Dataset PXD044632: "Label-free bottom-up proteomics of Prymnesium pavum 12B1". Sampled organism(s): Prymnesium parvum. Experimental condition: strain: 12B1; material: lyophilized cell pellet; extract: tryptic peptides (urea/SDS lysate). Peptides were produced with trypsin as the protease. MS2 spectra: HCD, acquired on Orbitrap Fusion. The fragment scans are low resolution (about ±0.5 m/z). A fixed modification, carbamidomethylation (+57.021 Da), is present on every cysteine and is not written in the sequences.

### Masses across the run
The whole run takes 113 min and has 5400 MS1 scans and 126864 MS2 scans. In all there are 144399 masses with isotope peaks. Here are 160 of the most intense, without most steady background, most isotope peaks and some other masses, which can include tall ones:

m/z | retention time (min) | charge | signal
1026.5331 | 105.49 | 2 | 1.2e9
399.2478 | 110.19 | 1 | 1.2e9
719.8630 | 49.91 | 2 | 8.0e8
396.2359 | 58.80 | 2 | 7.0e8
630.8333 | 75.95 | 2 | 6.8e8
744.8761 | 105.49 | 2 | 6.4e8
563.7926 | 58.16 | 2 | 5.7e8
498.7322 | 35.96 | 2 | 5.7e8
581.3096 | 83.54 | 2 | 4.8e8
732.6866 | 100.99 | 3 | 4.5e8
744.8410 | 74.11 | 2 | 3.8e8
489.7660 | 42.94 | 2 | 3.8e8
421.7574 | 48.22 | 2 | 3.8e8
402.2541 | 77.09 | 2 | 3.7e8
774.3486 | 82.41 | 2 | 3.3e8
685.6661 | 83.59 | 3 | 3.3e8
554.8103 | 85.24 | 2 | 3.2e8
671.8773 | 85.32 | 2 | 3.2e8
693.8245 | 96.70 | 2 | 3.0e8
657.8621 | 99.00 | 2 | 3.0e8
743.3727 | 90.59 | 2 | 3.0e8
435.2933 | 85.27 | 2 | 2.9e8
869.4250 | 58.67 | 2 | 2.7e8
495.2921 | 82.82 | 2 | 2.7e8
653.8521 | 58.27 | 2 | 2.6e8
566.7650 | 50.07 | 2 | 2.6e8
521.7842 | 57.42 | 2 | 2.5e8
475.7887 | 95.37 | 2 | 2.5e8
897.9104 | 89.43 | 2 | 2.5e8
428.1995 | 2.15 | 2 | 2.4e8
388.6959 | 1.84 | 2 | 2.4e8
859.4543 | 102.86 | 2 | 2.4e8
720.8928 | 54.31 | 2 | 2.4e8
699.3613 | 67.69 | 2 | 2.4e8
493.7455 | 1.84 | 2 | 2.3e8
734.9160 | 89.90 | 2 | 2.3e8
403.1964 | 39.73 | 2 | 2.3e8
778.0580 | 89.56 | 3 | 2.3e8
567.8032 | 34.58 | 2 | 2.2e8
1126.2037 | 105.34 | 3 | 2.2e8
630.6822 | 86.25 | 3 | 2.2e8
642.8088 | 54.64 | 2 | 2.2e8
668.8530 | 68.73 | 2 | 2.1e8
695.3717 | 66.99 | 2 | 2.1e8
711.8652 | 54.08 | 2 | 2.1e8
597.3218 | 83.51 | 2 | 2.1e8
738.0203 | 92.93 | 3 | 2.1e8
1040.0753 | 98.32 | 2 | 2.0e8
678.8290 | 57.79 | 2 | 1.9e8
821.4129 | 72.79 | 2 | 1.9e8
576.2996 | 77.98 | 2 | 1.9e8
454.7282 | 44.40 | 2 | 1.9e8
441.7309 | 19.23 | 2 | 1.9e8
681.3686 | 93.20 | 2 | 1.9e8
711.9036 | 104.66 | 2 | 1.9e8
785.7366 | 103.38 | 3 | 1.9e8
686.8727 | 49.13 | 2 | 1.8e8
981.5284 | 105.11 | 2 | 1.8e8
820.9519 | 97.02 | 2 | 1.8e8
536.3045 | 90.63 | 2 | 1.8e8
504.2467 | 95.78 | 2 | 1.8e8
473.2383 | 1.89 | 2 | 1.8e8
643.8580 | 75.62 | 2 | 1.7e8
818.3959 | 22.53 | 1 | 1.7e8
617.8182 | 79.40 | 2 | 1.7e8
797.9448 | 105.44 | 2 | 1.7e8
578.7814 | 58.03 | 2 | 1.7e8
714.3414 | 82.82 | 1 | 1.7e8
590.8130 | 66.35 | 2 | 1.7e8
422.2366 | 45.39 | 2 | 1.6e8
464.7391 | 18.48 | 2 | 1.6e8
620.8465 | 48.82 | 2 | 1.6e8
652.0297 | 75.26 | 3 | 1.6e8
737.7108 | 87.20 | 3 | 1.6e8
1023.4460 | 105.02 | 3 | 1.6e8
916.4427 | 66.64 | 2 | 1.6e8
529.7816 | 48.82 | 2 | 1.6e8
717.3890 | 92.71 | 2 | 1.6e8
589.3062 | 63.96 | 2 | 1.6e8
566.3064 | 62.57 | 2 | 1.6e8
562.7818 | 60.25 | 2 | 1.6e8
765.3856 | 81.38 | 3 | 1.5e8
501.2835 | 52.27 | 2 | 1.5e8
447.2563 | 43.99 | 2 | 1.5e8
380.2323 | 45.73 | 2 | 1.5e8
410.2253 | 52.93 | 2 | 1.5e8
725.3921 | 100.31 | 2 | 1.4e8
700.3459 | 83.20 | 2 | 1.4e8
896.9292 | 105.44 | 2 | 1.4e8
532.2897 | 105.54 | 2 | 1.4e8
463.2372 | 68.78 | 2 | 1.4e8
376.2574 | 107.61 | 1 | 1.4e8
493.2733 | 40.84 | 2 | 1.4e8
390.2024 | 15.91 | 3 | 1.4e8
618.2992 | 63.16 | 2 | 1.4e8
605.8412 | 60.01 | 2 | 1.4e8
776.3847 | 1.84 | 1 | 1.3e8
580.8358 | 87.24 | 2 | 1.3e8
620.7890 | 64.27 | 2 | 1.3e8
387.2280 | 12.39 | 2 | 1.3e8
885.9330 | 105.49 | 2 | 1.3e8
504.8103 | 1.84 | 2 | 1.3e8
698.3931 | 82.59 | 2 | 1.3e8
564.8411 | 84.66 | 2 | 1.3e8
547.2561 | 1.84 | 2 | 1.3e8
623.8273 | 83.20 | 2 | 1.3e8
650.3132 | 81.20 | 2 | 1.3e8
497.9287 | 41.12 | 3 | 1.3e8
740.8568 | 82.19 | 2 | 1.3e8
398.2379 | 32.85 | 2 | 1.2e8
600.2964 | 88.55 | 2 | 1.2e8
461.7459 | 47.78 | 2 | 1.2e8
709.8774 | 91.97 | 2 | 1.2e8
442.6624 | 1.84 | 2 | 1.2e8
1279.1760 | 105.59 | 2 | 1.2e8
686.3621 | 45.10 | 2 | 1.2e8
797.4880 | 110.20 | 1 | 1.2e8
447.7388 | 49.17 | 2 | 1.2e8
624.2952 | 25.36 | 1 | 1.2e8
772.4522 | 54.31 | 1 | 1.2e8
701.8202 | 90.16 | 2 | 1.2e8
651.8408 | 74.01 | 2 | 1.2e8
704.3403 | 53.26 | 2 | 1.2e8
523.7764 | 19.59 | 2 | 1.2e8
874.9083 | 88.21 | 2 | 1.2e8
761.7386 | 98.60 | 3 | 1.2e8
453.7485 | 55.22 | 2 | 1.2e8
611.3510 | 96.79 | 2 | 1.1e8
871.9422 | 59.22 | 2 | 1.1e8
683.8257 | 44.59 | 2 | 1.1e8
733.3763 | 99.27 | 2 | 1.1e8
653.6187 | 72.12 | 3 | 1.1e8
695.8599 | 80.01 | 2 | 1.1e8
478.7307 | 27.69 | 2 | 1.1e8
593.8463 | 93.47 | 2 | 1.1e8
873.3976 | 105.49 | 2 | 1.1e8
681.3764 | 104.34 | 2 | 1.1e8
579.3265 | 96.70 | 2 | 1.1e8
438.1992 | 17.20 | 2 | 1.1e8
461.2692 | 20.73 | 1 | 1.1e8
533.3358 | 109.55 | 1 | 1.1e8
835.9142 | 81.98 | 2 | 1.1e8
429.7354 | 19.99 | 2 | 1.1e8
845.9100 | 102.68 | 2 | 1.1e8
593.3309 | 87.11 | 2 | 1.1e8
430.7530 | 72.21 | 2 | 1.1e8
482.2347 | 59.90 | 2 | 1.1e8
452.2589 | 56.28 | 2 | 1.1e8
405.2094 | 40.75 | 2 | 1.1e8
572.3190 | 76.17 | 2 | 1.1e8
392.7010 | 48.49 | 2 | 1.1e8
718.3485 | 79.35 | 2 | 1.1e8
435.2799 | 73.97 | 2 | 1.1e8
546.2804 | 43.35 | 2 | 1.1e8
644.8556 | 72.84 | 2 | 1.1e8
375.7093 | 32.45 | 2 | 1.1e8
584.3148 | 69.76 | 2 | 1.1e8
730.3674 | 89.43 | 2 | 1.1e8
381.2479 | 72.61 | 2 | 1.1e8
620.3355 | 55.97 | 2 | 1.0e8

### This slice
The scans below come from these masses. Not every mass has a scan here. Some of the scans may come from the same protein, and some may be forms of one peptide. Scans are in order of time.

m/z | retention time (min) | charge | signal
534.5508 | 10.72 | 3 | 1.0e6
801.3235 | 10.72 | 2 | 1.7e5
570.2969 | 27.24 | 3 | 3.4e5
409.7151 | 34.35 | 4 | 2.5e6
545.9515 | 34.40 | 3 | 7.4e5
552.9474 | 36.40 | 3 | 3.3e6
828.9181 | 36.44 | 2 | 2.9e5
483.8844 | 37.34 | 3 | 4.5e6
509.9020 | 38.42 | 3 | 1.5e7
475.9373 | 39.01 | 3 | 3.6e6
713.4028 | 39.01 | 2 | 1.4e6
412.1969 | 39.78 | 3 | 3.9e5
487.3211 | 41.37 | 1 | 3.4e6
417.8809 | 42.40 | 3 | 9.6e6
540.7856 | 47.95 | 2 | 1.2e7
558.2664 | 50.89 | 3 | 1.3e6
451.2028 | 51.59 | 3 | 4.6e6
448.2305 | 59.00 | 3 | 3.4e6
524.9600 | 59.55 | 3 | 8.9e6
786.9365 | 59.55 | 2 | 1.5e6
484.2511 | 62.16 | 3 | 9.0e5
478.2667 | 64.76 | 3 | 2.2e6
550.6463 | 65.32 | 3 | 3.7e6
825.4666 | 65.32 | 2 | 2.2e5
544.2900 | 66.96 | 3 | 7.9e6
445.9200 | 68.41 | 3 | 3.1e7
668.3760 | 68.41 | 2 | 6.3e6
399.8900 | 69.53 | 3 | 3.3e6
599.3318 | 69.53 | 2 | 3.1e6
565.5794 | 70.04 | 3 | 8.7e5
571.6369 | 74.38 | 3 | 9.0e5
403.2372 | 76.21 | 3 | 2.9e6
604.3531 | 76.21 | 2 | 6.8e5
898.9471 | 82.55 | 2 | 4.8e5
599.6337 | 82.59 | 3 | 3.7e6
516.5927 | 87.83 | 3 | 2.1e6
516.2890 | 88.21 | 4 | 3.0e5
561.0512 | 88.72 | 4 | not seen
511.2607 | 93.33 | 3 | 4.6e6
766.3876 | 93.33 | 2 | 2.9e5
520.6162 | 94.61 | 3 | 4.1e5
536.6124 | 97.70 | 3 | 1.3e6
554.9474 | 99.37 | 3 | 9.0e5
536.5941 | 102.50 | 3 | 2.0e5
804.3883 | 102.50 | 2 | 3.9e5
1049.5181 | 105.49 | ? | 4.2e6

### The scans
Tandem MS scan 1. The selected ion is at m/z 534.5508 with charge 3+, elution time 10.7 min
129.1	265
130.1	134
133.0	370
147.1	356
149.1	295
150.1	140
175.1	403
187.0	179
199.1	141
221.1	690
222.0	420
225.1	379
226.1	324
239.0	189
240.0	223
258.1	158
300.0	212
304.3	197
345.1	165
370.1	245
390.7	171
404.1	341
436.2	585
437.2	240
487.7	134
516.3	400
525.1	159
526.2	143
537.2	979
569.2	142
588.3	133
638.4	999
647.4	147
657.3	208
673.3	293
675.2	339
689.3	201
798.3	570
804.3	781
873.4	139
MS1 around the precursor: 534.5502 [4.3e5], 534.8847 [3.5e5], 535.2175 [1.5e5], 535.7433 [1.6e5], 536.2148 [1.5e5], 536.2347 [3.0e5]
Peptide candidates:
#1 SCRPSSECTTTCR, 99%
From: Sulfite exporter TauE/SafE (AB1Y20_001462, A0AB34KC38)
Marked peaks: 175.1: y1+, 436.2: y3+, 537.2: y4+, 638.4: y5+, 798.3: y6+, 404.1: b3+, 588.3: b5+, 675.2: b6+, 804.3: b7+, 390.7: y6-H2O++, 657.3: b6-H2O+, 437.2: y3+ 13C

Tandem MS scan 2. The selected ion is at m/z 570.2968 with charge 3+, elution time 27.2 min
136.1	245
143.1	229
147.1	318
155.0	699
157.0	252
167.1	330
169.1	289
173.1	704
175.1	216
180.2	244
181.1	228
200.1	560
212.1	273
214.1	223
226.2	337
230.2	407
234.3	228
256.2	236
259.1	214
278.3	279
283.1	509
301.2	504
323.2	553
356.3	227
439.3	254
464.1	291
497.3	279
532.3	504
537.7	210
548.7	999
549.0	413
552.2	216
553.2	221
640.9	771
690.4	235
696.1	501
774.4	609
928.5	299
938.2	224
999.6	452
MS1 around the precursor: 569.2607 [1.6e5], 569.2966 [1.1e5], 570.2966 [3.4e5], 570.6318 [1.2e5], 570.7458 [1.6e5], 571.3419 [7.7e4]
Peptide candidates:
#1 GAATQPSPPKPVGGESTK, 90%
From: Uncharacterized protein (AB1Y20_016558, A0AB34IDW2)
Marked peaks: 147.1: y1+, 774.4: y8+, 999.6: y10+, 548.7: y11++, 640.9: y13++, 200.1: b3+, 301.2: b4+

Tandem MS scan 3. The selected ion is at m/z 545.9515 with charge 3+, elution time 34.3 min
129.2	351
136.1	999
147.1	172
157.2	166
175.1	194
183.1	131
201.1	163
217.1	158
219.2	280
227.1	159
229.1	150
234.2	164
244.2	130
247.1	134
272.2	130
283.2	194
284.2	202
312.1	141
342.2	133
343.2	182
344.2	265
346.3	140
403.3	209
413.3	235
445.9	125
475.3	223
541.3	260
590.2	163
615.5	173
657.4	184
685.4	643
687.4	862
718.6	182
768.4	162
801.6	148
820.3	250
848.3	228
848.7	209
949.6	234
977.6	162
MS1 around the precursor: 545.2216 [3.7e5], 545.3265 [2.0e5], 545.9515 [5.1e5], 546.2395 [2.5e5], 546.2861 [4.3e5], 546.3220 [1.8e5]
Peptide candidates:
#1 FVRPGQYTPEDAKK, 99%
From: Uncharacterized protein (AB1Y20_005443, A0AB34J4A7)
Marked peaks: 147.1: y1+, 346.3: y3+, 590.2: y5+, 687.4: y6+, 344.2: y6++, 247.1: b2+, 403.3: b3+, 685.4: b6+, 343.2: b6++, 848.3: b7+, 949.6: b8+, 475.3: b8++, 129.2: y1-H2O+, 229.1: b2-H2O+, 219.2: a2+, 657.4: a6+, 136.1: immonium Y

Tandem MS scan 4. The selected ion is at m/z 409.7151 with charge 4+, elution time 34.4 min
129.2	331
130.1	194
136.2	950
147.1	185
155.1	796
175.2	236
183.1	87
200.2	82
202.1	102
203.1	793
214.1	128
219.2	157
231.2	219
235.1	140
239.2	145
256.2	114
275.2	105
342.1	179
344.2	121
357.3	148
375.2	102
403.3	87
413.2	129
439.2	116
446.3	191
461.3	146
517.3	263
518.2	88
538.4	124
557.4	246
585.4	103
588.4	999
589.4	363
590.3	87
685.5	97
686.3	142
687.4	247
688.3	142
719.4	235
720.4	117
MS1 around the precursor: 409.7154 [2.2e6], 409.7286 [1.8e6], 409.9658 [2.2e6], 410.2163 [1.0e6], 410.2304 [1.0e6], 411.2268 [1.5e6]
Same neutral mass as scan 3, in a different charge state and at about the same time. The peaks in common include that scan's b3+, b6+, y1+ and y6+.
Peptide candidates:
#1 FVRPGQYTPEDAKK, 99%
From: Uncharacterized protein (AB1Y20_005443, A0AB34J4A7)
Marked peaks: 147.1: y1+, 275.2: y2+, 461.3: y4+, 231.2: y4++, 687.4: y6+, 403.3: b3+, 557.4: b5+, 685.5: b6+, 588.4: b10++, 129.2: y1-H2O+, 219.2: a2+, 375.2: a3+, 136.2: immonium Y, 688.3: y6+ 13C

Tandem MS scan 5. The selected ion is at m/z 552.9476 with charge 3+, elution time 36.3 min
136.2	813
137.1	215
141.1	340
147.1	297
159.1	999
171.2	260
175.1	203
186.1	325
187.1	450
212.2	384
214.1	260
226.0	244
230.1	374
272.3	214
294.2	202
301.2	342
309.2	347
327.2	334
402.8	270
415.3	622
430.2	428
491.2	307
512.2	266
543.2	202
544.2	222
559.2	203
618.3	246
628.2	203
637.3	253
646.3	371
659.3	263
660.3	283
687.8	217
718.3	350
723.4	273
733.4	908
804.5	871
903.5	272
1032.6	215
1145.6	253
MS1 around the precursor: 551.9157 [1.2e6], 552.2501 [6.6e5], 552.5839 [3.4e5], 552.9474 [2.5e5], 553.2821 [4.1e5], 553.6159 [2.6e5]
Peptide candidates:
#1 GGAPTQIEVTCKPNGK, 99%
From: Uncharacterized protein (AB1Y20_015775, A0AB34K162)
Marked peaks: 147.1: y1+, 415.3: y4+, 543.2: y5+, 272.3: y5++, 804.5: y7+, 402.8: y7++, 903.5: y8+, 1032.6: y9+, 1145.6: y10+, 637.3: y11++, 687.8: y12++, 186.1: b3+, 512.2: b6+

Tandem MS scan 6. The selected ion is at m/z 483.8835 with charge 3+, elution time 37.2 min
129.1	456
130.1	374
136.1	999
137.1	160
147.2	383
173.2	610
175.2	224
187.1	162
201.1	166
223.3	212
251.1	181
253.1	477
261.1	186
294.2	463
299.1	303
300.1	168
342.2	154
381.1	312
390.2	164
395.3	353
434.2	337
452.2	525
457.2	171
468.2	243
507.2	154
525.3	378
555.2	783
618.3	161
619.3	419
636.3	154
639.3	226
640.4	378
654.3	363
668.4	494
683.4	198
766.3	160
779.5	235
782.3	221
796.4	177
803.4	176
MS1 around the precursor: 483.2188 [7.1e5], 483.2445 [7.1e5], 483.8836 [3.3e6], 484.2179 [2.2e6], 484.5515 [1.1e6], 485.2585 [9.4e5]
Peptide candidates:
#1 DHQSGEQICTFK, 99%
From: Aconitate hydratase B (AB1Y20_016560, A0AB34IB11)
Marked peaks: 147.2: y1+, 294.2: y2+, 395.3: y3+, 555.2: y4+, 668.4: y5+, 796.4: y6+, 253.1: b2+, 381.1: b3+, 468.2: b4+, 525.3: b5+, 654.3: b6+, 782.3: b7+, 129.1: y1-H2O+, 507.2: b5-H2O+

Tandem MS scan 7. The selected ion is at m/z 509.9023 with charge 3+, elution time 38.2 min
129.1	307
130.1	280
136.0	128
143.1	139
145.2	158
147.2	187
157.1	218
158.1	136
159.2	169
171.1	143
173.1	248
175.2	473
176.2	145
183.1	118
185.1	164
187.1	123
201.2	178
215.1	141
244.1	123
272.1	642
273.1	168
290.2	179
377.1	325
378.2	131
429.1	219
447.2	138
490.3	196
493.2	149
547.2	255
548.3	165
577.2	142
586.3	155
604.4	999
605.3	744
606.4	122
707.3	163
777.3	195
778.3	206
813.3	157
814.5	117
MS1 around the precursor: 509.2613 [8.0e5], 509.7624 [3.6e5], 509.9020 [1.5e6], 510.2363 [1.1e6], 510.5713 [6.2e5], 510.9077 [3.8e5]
Peptide candidates: no confident match

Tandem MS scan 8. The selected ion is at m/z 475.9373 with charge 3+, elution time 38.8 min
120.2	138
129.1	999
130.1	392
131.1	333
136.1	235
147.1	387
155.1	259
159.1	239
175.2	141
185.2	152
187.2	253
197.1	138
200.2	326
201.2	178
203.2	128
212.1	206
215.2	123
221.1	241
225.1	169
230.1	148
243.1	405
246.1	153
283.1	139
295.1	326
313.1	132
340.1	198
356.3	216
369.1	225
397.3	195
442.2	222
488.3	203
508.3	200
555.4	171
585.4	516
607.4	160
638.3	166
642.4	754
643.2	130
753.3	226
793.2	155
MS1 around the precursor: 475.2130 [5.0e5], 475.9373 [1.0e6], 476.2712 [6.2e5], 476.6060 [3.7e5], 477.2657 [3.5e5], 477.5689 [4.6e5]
Peptide candidates:
#1 AKIELTQGPNQVK, 99%
From: Uncharacterized protein (AB1Y20_016722, A0AB34IBW7)
Marked peaks: 147.1: y1+, 246.1: y2+, 488.3: y4+, 585.4: y5+, 642.4: y6+, 200.2: b2+, 442.2: b4+, 555.4: b5+, 129.1: y1-H2O+, 295.1: b3-H2O+, 643.2: y6+ 13C

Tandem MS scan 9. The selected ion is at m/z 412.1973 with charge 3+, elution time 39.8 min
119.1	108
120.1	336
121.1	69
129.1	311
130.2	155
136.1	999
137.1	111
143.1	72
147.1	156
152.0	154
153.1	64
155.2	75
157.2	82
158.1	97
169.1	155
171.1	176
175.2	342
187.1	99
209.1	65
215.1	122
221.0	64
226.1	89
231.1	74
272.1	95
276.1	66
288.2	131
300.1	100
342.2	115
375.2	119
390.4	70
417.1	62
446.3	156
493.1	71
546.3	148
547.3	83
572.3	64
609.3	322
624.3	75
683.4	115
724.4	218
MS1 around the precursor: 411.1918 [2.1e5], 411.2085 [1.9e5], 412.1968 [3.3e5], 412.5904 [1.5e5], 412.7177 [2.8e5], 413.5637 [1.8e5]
Peptide candidates:
#1 YPGAYHEELR, 99%
From: Plastid lipid-associated protein/fibrillin conserved domain-containing protein (AB1Y20_010213, A0AB34K498)
Marked peaks: 175.2: y1+, 288.2: y2+, 417.1: y3+, 209.1: y3++, 546.3: y4+, 683.4: y5+, 342.2: y5++, 157.2: y1-H2O+, 158.1: y1-NH3+, 300.1: b3-H2O+, 136.1: immonium Y

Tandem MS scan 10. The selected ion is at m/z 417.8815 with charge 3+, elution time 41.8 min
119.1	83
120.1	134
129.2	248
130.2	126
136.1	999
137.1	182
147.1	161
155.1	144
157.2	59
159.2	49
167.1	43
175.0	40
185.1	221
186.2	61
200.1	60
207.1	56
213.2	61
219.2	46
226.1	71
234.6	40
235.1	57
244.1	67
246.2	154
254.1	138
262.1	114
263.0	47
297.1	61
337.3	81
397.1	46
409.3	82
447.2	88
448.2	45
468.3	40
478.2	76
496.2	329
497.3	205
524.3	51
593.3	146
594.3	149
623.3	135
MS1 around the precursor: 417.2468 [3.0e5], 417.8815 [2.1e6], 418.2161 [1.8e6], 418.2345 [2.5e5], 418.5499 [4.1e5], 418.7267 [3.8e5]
Peptide candidates: unidentified

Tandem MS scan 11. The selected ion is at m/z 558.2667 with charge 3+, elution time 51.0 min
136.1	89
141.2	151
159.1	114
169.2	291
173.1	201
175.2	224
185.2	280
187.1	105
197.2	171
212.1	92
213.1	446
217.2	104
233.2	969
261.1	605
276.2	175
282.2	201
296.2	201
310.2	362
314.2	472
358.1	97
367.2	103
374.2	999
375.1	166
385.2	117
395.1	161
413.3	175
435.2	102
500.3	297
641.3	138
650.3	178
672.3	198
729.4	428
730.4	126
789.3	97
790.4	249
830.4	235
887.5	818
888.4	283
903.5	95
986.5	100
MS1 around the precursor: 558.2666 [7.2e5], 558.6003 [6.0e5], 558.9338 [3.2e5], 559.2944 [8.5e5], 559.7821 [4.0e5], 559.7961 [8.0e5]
Peptide candidates:
#1 M[+15.9949]LIPDTVGTGGDSHTR, 99%
From: Aconitate hydratase B (AB1Y20_016560, A0AB34IB11)
Marked peaks: 175.2: y1+, 276.2: y2+, 413.3: y3+, 500.3: y4+, 672.3: y6+, 729.4: y7+, 830.4: y8+, 887.5: y9+, 986.5: y10+, 650.3: y13++, 261.1: b2+, 374.2: b3+, 641.3: y13-H2O++, 233.2: a2+, 375.1: b3+ 13C, 730.4: y7+ 13C, 888.4: y9+ 13C

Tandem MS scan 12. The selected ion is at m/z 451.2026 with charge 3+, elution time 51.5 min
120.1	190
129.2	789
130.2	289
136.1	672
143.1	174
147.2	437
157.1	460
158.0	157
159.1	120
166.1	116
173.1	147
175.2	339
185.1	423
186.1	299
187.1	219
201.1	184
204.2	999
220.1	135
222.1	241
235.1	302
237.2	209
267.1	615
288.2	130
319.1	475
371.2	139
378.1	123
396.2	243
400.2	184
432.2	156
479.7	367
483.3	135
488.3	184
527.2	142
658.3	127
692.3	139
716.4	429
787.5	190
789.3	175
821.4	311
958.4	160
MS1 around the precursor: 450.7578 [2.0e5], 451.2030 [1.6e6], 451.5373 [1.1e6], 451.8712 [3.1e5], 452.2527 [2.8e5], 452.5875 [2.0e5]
Peptide candidates:
#1 MYVHEEMIDGK, 99%
From: Glycerol-3-phosphate dehydrogenase [NAD(+)] (AB1Y20_005393, A0AB34J407)
Marked peaks: 147.2: y1+, 204.2: y2+, 319.1: y3+, 432.2: y4+, 692.3: y6+, 821.4: y7+, 958.4: y8+, 479.7: y8++, 789.3: b6+, 129.2: y1-H2O+, 267.1: a2+, 136.1: immonium Y

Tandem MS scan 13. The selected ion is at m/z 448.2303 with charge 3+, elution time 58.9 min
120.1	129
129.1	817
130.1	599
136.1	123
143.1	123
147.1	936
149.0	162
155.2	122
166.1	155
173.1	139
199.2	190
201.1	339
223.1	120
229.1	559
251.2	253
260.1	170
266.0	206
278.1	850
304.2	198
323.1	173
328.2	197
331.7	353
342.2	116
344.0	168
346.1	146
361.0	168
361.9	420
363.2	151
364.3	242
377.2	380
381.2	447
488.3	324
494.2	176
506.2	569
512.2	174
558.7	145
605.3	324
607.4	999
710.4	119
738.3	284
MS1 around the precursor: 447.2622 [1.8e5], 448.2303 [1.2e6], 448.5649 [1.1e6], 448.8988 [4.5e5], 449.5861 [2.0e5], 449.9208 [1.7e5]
Peptide candidates:
#1 LIHQDMVEVMK, 99%
From: NAD(P) transhydrogenase, mitochondrial (AB1Y20_018514, A0AB34JNV4)
Marked peaks: 147.1: y1+, 278.1: y2+, 377.2: y3+, 506.2: y4+, 605.3: y5+, 558.7: y9++, 364.3: b3+, 607.4: b5+, 304.2: b5++, 738.3: b6+, 129.1: y1-H2O+, 260.1: y2-H2O+, 199.2: a2+

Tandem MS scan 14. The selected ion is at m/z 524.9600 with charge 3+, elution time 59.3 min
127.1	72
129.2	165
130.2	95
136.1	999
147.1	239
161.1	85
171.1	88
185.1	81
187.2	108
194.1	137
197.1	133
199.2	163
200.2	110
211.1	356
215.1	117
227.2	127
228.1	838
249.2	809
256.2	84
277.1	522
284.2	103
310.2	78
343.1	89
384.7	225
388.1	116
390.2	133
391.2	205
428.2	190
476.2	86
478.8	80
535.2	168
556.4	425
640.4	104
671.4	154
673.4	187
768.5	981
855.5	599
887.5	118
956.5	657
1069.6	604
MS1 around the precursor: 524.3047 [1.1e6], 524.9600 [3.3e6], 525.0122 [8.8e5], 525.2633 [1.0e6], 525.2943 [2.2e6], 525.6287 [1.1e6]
Peptide candidates:
#1 VQYILTSPDGRPVK, 99%
From: Uncharacterized protein (AB1Y20_020492, A0AB34JZH5)
Marked peaks: 147.1: y1+, 343.1: y3+, 556.4: y5+, 671.4: y6+, 768.5: y7+, 384.7: y7++, 855.5: y8+, 428.2: y8++, 956.5: y9+, 478.8: y9++, 1069.6: y10+, 535.2: y10++, 673.4: y12++, 228.1: b2+, 391.2: b3+, 129.2: y1-H2O+, 211.1: b2-NH3+, 136.1: immonium Y

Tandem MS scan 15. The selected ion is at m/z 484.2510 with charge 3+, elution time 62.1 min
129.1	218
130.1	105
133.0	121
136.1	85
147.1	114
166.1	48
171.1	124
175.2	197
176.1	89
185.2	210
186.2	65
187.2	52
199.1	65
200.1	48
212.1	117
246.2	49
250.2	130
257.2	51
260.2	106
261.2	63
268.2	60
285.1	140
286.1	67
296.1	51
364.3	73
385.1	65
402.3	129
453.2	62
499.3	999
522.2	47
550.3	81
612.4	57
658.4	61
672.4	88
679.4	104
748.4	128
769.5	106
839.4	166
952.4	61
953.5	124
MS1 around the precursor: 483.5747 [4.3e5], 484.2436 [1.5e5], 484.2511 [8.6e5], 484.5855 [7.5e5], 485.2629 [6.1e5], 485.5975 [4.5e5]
Peptide candidates:
#1 LLHGEECLPNIR, 99%
From: Tyrosine--tRNA ligase (AB1Y20_001405, A0AB34K7N4)
Marked peaks: 175.2: y1+, 402.3: y3+, 499.3: y4+, 250.2: y4++, 612.4: y5+, 364.3: b3+, 550.3: b5+, 679.4: b6+, 839.4: b7+, 952.4: b8+, 199.1: a2+

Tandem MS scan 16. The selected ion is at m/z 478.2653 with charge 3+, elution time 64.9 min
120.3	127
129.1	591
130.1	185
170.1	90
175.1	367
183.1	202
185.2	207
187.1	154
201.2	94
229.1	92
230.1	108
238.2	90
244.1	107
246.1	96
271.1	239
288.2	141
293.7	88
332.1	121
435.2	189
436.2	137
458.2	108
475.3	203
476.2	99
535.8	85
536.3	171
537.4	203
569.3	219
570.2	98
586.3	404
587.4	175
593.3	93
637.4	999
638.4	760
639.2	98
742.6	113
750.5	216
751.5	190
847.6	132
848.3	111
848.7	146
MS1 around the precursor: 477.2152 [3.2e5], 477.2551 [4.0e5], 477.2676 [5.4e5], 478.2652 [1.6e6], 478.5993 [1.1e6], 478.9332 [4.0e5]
Peptide candidates:
#1 DLTGAKFGGALNLR, 90%
#2 TKGGNQPLTTFLR, 5%
From: a variant or close relative of Pentapeptide repeat-containing protein (AB1Y20_017195, A0AB34I795)
Marked peaks under the best match: 175.1: y1+, 288.2: y2+, 229.1: b2+, 458.2: b5+, 271.1: y2-NH3+, 201.2: a2+, 293.7: b6++ or y5++, 569.3: b6-NH3+ or y5-NH3+, 586.3: y5+ or b6+, 847.6: y8+ or b9+, 120.3: immonium F

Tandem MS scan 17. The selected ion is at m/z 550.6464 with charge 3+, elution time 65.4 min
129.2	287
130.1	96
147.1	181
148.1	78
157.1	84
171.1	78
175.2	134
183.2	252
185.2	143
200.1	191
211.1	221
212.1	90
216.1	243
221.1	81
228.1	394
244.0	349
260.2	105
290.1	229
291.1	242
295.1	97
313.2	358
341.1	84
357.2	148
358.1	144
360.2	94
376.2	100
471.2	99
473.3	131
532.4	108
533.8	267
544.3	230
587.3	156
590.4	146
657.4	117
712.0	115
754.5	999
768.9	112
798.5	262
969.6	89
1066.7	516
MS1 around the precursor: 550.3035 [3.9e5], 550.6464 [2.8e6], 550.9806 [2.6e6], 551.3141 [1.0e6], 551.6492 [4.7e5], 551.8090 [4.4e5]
Peptide candidates:
#1 LNENLPSKPLALANR, 99%
From: NAD(P) transhydrogenase, mitochondrial (AB1Y20_018514, A0AB34JNV4)
Marked peaks: 175.2: y1+, 360.2: y3+, 473.3: y4+, 544.3: y5+, 657.4: y6+, 754.5: y7+, 295.1: y8+++, 969.6: y9+, 1066.7: y10+, 533.8: y10++, 590.4: y11++, 712.0: y13++, 768.9: y14++, 228.1: b2+, 357.2: b3+, 471.2: b4+, 341.1: b6++, 157.1: y1-H2O+, 211.1: b2-NH3+, 200.1: a2+

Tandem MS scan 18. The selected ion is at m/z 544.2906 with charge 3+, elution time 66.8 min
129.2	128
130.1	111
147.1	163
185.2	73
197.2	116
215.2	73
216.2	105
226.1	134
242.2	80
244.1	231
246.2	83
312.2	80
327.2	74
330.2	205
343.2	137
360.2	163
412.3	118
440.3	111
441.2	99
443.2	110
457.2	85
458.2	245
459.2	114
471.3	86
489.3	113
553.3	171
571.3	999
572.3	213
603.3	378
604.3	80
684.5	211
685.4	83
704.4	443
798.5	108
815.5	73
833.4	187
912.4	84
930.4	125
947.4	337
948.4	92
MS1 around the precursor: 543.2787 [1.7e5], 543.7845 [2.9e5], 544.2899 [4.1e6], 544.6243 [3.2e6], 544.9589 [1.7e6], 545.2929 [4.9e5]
Peptide candidates:
#1 KLTDIINETNENVK, 99%
From: Glycerol-3-phosphate dehydrogenase [NAD(+)] (AB1Y20_005393, A0AB34J407)
Marked peaks: 147.1: y1+, 246.2: y2+, 360.2: y3+, 489.3: y4+, 603.3: y5+, 704.4: y6+, 833.4: y7+, 947.4: y8+, 242.2: b2+, 458.2: b4+, 571.3: b5+, 798.5: b7+, 129.2: y1-H2O+, 471.3: y4-H2O+, 815.5: y7-H2O+, 930.4: y8-NH3+, 440.3: b4-H2O+, 553.3: b5-H2O+, 343.2: b3+ or y3-NH3+, 684.5: b6+ or b12-H2O++, 572.3: b5+ 13C, 604.3: y5+ 13C, 948.4: y8+ 13C

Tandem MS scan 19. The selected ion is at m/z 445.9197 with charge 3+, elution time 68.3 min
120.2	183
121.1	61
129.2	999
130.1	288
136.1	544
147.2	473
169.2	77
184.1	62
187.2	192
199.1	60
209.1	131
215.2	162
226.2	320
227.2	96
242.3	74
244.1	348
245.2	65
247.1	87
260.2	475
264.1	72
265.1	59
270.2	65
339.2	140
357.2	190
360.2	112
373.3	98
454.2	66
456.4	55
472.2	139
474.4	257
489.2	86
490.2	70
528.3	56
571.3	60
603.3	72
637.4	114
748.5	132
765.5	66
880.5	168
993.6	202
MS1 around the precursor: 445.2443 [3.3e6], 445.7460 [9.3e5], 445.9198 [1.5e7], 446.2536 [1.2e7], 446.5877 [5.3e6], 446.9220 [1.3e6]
Peptide candidates:
#1 VDKLDQYTILK, 99%
From: Large ribosomal subunit protein uL23 N-terminal domain-containing protein (AB1Y20_023736, A0AB34JH39)
Marked peaks: 147.2: y1+, 260.2: y2+, 373.3: y3+, 474.4: y4+, 637.4: y5+, 765.5: y6+, 880.5: y7+, 993.6: y8+, 215.2: b2+, 571.3: b5+, 129.2: y1-H2O+, 242.3: y2-H2O+, 748.5: y6-NH3+, 187.2: a2+ or y3++, 136.1: immonium Y

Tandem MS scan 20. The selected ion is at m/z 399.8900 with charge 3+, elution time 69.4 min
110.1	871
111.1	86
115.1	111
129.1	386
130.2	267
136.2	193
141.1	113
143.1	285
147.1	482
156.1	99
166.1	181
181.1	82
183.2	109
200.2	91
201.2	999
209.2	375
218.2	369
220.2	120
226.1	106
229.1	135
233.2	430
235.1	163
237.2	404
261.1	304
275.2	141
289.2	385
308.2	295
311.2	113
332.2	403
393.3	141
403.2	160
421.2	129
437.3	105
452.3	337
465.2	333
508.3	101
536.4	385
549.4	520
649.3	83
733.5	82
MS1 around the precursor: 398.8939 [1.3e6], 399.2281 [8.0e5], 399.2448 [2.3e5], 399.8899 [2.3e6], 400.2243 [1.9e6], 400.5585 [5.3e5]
Peptide candidates:
#1 DLVHAIPYAAK, 99%
From: Aconitate hydratase B (AB1Y20_016560, A0AB34IB11)
Marked peaks: 147.1: y1+, 218.2: y2+, 289.2: y3+, 452.3: y4+, 549.4: y5+, 275.2: y5++, 332.2: y6++, 733.5: y7+, 229.1: b2+, 465.2: b4+, 233.2: b4++, 536.4: b5+, 649.3: b6+, 129.1: y1-H2O+, 200.2: y2-H2O+, 201.2: a2+, 437.3: a4+, 110.1: immonium H, 136.2: immonium Y

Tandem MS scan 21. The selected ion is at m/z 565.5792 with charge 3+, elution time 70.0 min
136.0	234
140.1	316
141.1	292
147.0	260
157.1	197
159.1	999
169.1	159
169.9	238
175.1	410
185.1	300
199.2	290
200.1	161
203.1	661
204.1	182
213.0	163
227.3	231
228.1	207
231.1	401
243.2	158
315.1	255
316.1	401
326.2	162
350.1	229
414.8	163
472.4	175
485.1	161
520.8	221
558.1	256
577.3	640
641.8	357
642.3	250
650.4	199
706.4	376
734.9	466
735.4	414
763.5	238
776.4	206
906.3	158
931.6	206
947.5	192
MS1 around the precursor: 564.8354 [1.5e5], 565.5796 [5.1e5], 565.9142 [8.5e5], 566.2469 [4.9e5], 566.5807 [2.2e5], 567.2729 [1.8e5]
Peptide candidates: not identified

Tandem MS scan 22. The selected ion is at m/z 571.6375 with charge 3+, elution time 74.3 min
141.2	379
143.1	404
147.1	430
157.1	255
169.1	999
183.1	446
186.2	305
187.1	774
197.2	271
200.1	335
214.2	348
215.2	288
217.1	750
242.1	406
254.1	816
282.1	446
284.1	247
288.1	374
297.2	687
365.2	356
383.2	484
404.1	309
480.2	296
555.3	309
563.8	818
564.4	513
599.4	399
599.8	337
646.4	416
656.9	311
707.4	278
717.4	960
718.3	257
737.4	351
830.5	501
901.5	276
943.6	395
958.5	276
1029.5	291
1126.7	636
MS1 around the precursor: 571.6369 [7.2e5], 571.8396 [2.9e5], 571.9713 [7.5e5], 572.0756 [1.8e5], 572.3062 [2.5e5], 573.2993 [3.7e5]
Peptide candidates:
#1 EGITDAPAQIAELKEK, 99%
From: Aconitate hydratase B (AB1Y20_016560, A0AB34IB11)
Marked peaks: 147.1: y1+, 404.1: y3+, 646.4: y5+, 717.4: y6+, 830.5: y7+, 958.5: y8+, 480.2: y8++, 1029.5: y9+, 1126.7: y10+, 563.8: y10++, 599.4: y11++, 656.9: y12++, 707.4: y13++, 187.1: b2+, 169.1: b2-H2O+, 282.1: b3-H2O+, 383.2: b4-H2O+, 718.3: y6+ 13C

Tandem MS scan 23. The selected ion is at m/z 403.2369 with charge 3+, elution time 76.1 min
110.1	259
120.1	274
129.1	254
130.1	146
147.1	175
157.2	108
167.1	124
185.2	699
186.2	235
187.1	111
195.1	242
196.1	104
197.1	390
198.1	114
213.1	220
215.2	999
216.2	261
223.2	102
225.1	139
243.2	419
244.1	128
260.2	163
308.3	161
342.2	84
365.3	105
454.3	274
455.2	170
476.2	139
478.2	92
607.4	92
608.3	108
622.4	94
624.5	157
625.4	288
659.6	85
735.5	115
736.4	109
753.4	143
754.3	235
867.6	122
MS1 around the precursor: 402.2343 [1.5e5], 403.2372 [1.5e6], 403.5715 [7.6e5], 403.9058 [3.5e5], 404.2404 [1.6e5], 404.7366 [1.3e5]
Peptide candidates:
#1 VLEIEGLGHLK, 99%
From: Aconitate hydratase B (AB1Y20_016560, A0AB34IB11)
Marked peaks: 147.1: y1+, 260.2: y2+, 454.3: y4+, 624.5: y6+, 753.4: y7+, 213.1: b2+, 342.2: b3+, 754.3: b7+, 129.1: y1-H2O+, 243.2: y2-NH3+, 607.4: y6-NH3+, 195.1: b2-H2O+, 185.2: a2+, 110.1: immonium H

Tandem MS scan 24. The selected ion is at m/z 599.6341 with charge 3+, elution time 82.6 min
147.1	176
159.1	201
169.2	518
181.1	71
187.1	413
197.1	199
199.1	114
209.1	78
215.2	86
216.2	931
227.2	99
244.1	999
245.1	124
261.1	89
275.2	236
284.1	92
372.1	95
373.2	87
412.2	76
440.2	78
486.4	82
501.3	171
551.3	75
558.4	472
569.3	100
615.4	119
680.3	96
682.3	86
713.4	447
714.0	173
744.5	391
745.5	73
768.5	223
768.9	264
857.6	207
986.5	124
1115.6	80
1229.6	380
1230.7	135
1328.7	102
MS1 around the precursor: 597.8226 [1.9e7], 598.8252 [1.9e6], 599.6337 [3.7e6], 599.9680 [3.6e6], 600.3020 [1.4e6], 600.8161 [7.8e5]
Peptide candidates:
#1 GWQPVNEELWGPEKK, 99%
From: Uncharacterized protein (AB1Y20_020492, A0AB34JZH5)
Marked peaks: 147.1: y1+, 275.2: y2+, 501.3: y4+, 558.4: y5+, 744.5: y6+, 857.6: y7+, 986.5: y8+, 1115.6: y9+, 1229.6: y10+, 615.4: y10++, 1328.7: y11+, 713.4: y12++, 244.1: b2+, 372.1: b3+, 682.3: b6+, 768.5: y13-H2O++, 551.3: b5-NH3+, 216.2: a2+, 159.1: immonium W, 745.5: y6+ 13C, 1230.7: y10+ 13C

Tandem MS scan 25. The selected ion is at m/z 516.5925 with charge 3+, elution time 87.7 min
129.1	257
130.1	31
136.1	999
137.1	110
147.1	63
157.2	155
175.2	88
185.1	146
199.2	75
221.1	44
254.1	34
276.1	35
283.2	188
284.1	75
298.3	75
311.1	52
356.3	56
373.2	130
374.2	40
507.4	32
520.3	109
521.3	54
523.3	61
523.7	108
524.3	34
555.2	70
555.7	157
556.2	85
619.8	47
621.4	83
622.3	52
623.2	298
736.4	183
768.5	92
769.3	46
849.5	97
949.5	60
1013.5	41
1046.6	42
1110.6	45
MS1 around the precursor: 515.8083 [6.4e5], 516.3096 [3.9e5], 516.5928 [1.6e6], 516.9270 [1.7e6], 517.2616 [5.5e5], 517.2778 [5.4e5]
Peptide candidates:
#1 YFKPPM[+15.9949]FTFPTR, 99%
From: GH16 domain-containing protein (AB1Y20_021127, A0AB34JIR1)
Marked peaks: 175.2: y1+, 276.1: y2+, 373.2: y3+, 520.3: y4+, 621.4: y5+, 768.5: y6+, 555.7: y9++, 311.1: b2+, 157.2: y1-H2O+, 356.3: y3-NH3+, 283.2: a2+, 136.1: immonium Y, 374.2: y3+ 13C, 769.3: y6+ 13C

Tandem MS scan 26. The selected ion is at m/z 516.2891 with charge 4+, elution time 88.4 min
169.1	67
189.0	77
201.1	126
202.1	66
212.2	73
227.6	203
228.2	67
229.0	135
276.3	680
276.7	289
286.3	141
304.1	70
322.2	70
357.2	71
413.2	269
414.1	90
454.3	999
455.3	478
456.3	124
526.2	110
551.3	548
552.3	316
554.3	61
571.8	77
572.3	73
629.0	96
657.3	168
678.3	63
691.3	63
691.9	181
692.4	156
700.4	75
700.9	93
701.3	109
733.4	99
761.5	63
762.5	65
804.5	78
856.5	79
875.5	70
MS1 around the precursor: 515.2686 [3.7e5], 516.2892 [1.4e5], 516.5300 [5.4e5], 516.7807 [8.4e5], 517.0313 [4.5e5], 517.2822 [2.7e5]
Peptide candidates: no confident match

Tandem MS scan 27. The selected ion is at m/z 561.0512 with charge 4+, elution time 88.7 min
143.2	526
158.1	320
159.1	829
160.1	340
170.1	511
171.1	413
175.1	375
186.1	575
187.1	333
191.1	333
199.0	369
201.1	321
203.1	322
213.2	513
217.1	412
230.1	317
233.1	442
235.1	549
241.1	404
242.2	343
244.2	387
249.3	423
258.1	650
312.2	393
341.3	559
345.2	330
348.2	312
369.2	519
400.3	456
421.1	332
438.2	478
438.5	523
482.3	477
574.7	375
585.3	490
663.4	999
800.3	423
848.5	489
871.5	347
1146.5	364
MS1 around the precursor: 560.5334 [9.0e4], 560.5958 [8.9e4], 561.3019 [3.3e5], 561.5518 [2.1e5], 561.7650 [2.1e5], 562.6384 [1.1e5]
Peptide candidates:
#1 ESLGLAASDAFLSMGKPKPPPK, 90%
From: Aconitate hydratase B (AB1Y20_016560, A0AB34IB11)
Marked peaks: 244.2: y2+, 341.3: y3+, 438.2: y4+, 663.4: y6+, 848.5: y8+, 800.3: y15++, 871.5: y17++, 217.1: b2+, 312.2: b3-H2O+, 369.2: b4-H2O+

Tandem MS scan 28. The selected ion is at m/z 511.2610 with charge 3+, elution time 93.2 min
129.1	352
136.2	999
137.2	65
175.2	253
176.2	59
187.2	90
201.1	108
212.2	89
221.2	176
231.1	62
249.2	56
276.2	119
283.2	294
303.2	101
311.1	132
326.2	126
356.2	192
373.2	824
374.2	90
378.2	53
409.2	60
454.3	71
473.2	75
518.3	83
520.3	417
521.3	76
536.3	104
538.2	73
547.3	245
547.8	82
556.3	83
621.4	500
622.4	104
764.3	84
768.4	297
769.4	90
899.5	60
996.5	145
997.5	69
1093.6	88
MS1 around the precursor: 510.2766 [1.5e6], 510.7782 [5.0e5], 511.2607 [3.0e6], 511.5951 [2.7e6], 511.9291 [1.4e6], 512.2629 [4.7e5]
Against scan 25, this peptide measures about 15.99 Da lighter. Shared peaks include scan 25's b2+, y1+, y2+, y3+, y4+, y5+ and y6+. Shifted by that mass, divided by the ion's charge: scan 25's y9++ to 547.3.
Peptide candidates:
#1 YFKPPMFTFPTR, 99%
From: GH16 domain-containing protein (AB1Y20_021127, A0AB34JIR1)
Marked peaks: 175.2: y1+, 276.2: y2+, 373.2: y3+, 187.2: y3++, 520.3: y4+, 621.4: y5+, 768.4: y6+, 899.5: y7+, 996.5: y8+, 1093.6: y9+, 547.3: y9++, 311.1: b2+, 536.3: b4+, 764.3: b6+, 356.2: y3-NH3+, 538.2: y9-H2O++, 518.3: b4-H2O+, 283.2: a2+, 136.2: immonium Y, 374.2: y3+ 13C, 521.3: y4+ 13C, 622.4: y5+ 13C, 769.4: y6+ 13C, 997.5: y8+ 13C

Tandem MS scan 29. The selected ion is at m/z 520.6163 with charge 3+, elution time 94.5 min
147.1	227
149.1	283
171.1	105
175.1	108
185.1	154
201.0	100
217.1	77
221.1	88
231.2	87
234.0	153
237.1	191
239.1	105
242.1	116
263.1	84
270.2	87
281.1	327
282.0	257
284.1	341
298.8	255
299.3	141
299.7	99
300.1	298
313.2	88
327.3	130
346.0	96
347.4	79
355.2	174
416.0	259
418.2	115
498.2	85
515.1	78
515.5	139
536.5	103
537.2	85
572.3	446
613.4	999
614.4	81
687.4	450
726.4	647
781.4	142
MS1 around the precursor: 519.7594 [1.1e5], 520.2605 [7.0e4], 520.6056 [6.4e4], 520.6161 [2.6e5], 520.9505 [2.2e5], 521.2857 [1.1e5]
Peptide candidates:
#1 LRVEDLFDGPALSK, 99%
From: CCHC-type domain-containing protein (AB1Y20_019083, A0AB34JQ20)
Marked peaks: 147.1: y1+, 234.0: y2+, 347.4: y3+, 418.2: y4+, 515.5: y5+, 572.3: y6+, 687.4: y7+, 270.2: b2+, 185.1: b3++, 498.2: b4+, 613.4: b5+, 726.4: b6+, 217.1: y2-NH3+, 242.1: a2+, 614.4: b5+ 13C

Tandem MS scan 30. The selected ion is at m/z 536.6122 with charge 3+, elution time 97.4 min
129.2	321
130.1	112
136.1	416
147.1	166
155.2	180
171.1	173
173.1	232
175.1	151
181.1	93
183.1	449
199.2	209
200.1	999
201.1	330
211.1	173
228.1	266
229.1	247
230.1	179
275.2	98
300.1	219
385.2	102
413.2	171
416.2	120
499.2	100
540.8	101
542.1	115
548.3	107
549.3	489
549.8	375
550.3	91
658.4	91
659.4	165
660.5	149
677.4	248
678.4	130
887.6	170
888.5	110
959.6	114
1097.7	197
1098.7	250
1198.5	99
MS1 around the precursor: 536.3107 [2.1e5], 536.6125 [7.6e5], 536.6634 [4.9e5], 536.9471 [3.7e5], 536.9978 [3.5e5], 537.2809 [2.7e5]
Peptide candidates:
#1 LPTVDEYLESWKK, 99%
From: Aconitate hydratase B (AB1Y20_016560, A0AB34IB11)
Marked peaks: 147.1: y1+, 275.2: y2+, 548.3: y4+, 677.4: y5+, 542.1: y8++, 499.2: y12+++, 211.1: b2+, 129.2: y1-H2O+, 659.4: y5-H2O+, 658.4: b11-H2O++, 183.1: a2+, 136.1: immonium Y, 678.4: y5+ 13C

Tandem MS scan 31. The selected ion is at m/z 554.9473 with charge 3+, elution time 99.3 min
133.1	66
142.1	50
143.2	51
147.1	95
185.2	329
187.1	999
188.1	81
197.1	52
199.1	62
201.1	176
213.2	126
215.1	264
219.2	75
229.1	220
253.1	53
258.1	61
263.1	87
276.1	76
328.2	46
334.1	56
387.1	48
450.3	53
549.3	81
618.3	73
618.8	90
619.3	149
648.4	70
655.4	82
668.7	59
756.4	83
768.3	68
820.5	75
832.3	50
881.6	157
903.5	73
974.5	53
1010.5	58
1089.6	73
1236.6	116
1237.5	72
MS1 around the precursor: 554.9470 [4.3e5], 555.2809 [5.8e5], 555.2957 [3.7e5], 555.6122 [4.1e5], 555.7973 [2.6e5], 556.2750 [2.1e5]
Peptide candidates:
#1 TILVFDAFHDVEEK, 99%
From: Aconitate hydratase B (AB1Y20_016560, A0AB34IB11)
Marked peaks: 147.1: y1+, 276.1: y2+, 619.3: y5+, 756.4: y6+, 903.5: y7+, 974.5: y8+, 1089.6: y9+, 1236.6: y10+, 618.8: y10++, 215.1: b2+, 328.2: b3+, 258.1: y2-H2O+, 387.1: y3-H2O+, 197.1: b2-H2O+, 187.1: a2+, 549.3: precursor-H2O+++, 1237.5: y10+ 13C

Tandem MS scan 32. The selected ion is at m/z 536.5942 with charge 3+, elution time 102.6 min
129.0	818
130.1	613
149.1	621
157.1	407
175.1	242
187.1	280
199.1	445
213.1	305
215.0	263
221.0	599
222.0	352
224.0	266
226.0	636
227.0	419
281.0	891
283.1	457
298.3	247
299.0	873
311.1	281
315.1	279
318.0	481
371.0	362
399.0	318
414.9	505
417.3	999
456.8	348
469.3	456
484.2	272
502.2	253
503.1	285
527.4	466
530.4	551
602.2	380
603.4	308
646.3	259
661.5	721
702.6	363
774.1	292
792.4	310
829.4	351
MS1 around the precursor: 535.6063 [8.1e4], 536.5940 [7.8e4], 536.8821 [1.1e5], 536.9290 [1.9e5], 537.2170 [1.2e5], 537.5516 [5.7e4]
Peptide candidates:
#1 ENATADITMMLVGNK, 99%
From: Uncharacterized protein (AB1Y20_007970, A0AB34IV91)
Marked peaks: 318.0: y3+, 417.3: y4+, 530.4: y5+, 661.5: y6+, 792.4: y7+, 315.1: b3+, 602.2: b6+, 646.3: b12++, 129.0: y1-H2O+

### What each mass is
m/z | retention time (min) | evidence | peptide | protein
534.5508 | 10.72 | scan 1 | SCRPSSECTTTCR | Sulfite exporter TauE/SafE (A0AB34KC38)
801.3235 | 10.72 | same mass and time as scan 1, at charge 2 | SCRPSSECTTTCR | Sulfite exporter TauE/SafE (A0AB34KC38)
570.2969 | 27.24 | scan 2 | GAATQPSPPKPVGGESTK | Uncharacterized protein (A0AB34IDW2)
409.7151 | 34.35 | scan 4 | FVRPGQYTPEDAKK | Uncharacterized protein (A0AB34J4A7)
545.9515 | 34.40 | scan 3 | FVRPGQYTPEDAKK | Uncharacterized protein (A0AB34J4A7)
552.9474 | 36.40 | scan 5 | GGAPTQIEVTCKPNGK | Uncharacterized protein (A0AB34K162)
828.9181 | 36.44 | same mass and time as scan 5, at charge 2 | GGAPTQIEVTCKPNGK | Uncharacterized protein (A0AB34K162)
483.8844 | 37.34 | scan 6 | DHQSGEQICTFK | Aconitate hydratase B (A0AB34IB11)
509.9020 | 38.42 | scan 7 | no label | -
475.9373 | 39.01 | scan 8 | AKIELTQGPNQVK | Uncharacterized protein (A0AB34IBW7)
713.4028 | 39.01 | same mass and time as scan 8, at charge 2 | AKIELTQGPNQVK | Uncharacterized protein (A0AB34IBW7)
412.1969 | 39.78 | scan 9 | YPGAYHEELR | Plastid lipid-associated protein/fibrillin conserved domain-containing protein (A0AB34K498)
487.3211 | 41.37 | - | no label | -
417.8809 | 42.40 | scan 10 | no label | -
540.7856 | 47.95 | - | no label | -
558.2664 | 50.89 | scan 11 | M[+15.9949]LIPDTVGTGGDSHTR | Aconitate hydratase B (A0AB34IB11)
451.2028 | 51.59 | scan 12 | MYVHEEMIDGK | Glycerol-3-phosphate dehydrogenase [NAD(+)] (A0AB34J407)
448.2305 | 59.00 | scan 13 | LIHQDMVEVMK | NAD(P) transhydrogenase, mitochondrial (A0AB34JNV4)
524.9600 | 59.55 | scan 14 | VQYILTSPDGRPVK | Uncharacterized protein (A0AB34JZH5)
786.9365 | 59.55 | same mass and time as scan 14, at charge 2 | VQYILTSPDGRPVK | Uncharacterized protein (A0AB34JZH5)
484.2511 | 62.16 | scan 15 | LLHGEECLPNIR | Tyrosine--tRNA ligase (A0AB34K7N4)
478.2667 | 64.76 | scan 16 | DLTGAKFGGALNLR | a variant or close relative of Pentapeptide repeat-containing protein (A0AB34I795)
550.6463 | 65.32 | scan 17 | LNENLPSKPLALANR | NAD(P) transhydrogenase, mitochondrial (A0AB34JNV4)
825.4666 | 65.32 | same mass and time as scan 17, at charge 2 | LNENLPSKPLALANR | NAD(P) transhydrogenase, mitochondrial (A0AB34JNV4)
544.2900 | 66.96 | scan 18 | KLTDIINETNENVK | Glycerol-3-phosphate dehydrogenase [NAD(+)] (A0AB34J407)
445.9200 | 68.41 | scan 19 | VDKLDQYTILK | Large ribosomal subunit protein uL23 N-terminal domain-containing protein (A0AB34JH39)
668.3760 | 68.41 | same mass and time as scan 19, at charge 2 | VDKLDQYTILK | Large ribosomal subunit protein uL23 N-terminal domain-containing protein (A0AB34JH39)
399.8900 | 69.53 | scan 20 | DLVHAIPYAAK | Aconitate hydratase B (A0AB34IB11)
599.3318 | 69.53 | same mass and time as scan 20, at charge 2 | DLVHAIPYAAK | Aconitate hydratase B (A0AB34IB11)
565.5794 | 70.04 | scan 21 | no label | -
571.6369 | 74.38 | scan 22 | EGITDAPAQIAELKEK | Aconitate hydratase B (A0AB34IB11)
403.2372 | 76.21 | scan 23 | VLEIEGLGHLK | Aconitate hydratase B (A0AB34IB11)
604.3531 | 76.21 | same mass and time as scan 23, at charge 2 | VLEIEGLGHLK | Aconitate hydratase B (A0AB34IB11)
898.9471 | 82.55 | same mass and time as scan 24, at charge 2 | GWQPVNEELWGPEKK | Uncharacterized protein (A0AB34JZH5)
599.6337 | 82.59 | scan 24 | GWQPVNEELWGPEKK | Uncharacterized protein (A0AB34JZH5)
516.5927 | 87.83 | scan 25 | YFKPPM[+15.9949]FTFPTR | GH16 domain-containing protein (A0AB34JIR1)
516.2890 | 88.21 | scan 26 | no label | -
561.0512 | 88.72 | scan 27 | ESLGLAASDAFLSMGKPKPPPK | Aconitate hydratase B (A0AB34IB11)
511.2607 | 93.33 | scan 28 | YFKPPMFTFPTR | GH16 domain-containing protein (A0AB34JIR1)
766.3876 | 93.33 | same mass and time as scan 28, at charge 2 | YFKPPMFTFPTR | GH16 domain-containing protein (A0AB34JIR1)
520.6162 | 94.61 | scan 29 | LRVEDLFDGPALSK | CCHC-type domain-containing protein (A0AB34JQ20)
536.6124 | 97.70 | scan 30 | LPTVDEYLESWKK | Aconitate hydratase B (A0AB34IB11)
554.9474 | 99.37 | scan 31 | TILVFDAFHDVEEK | Aconitate hydratase B (A0AB34IB11)
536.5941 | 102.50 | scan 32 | ENATADITMMLVGNK | Uncharacterized protein (A0AB34IV91)
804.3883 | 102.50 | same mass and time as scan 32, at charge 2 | ENATADITMMLVGNK | Uncharacterized protein (A0AB34IV91)
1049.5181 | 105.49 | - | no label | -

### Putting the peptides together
- Scans 6, 11, 20, 22, 23, 27, 30 and 31: 8 peptides of Aconitate hydratase B (AB1Y20_016560, A0AB34IB11). These scans cover residues 154-167, 239-254, 343-354, 384-405, 511-526, 573-583, 603-613 and 845-857 of its 900 residues.
- Scans 12 and 18: 2 peptides of Glycerol-3-phosphate dehydrogenase [NAD(+)] (AB1Y20_005393, A0AB34J407). These scans cover residues 57-81 of its 365 residues.
- Scans 13 and 17: 2 peptides of NAD(P) transhydrogenase, mitochondrial (AB1Y20_018514, A0AB34JNV4). These scans cover residues 296-306 and 723-737 of its 1044 residues.
- Scans 14 and 24: 2 peptides of Uncharacterized protein (AB1Y20_020492, A0AB34JZH5). These scans cover residues 79-93 and 116-129 of its 333 residues.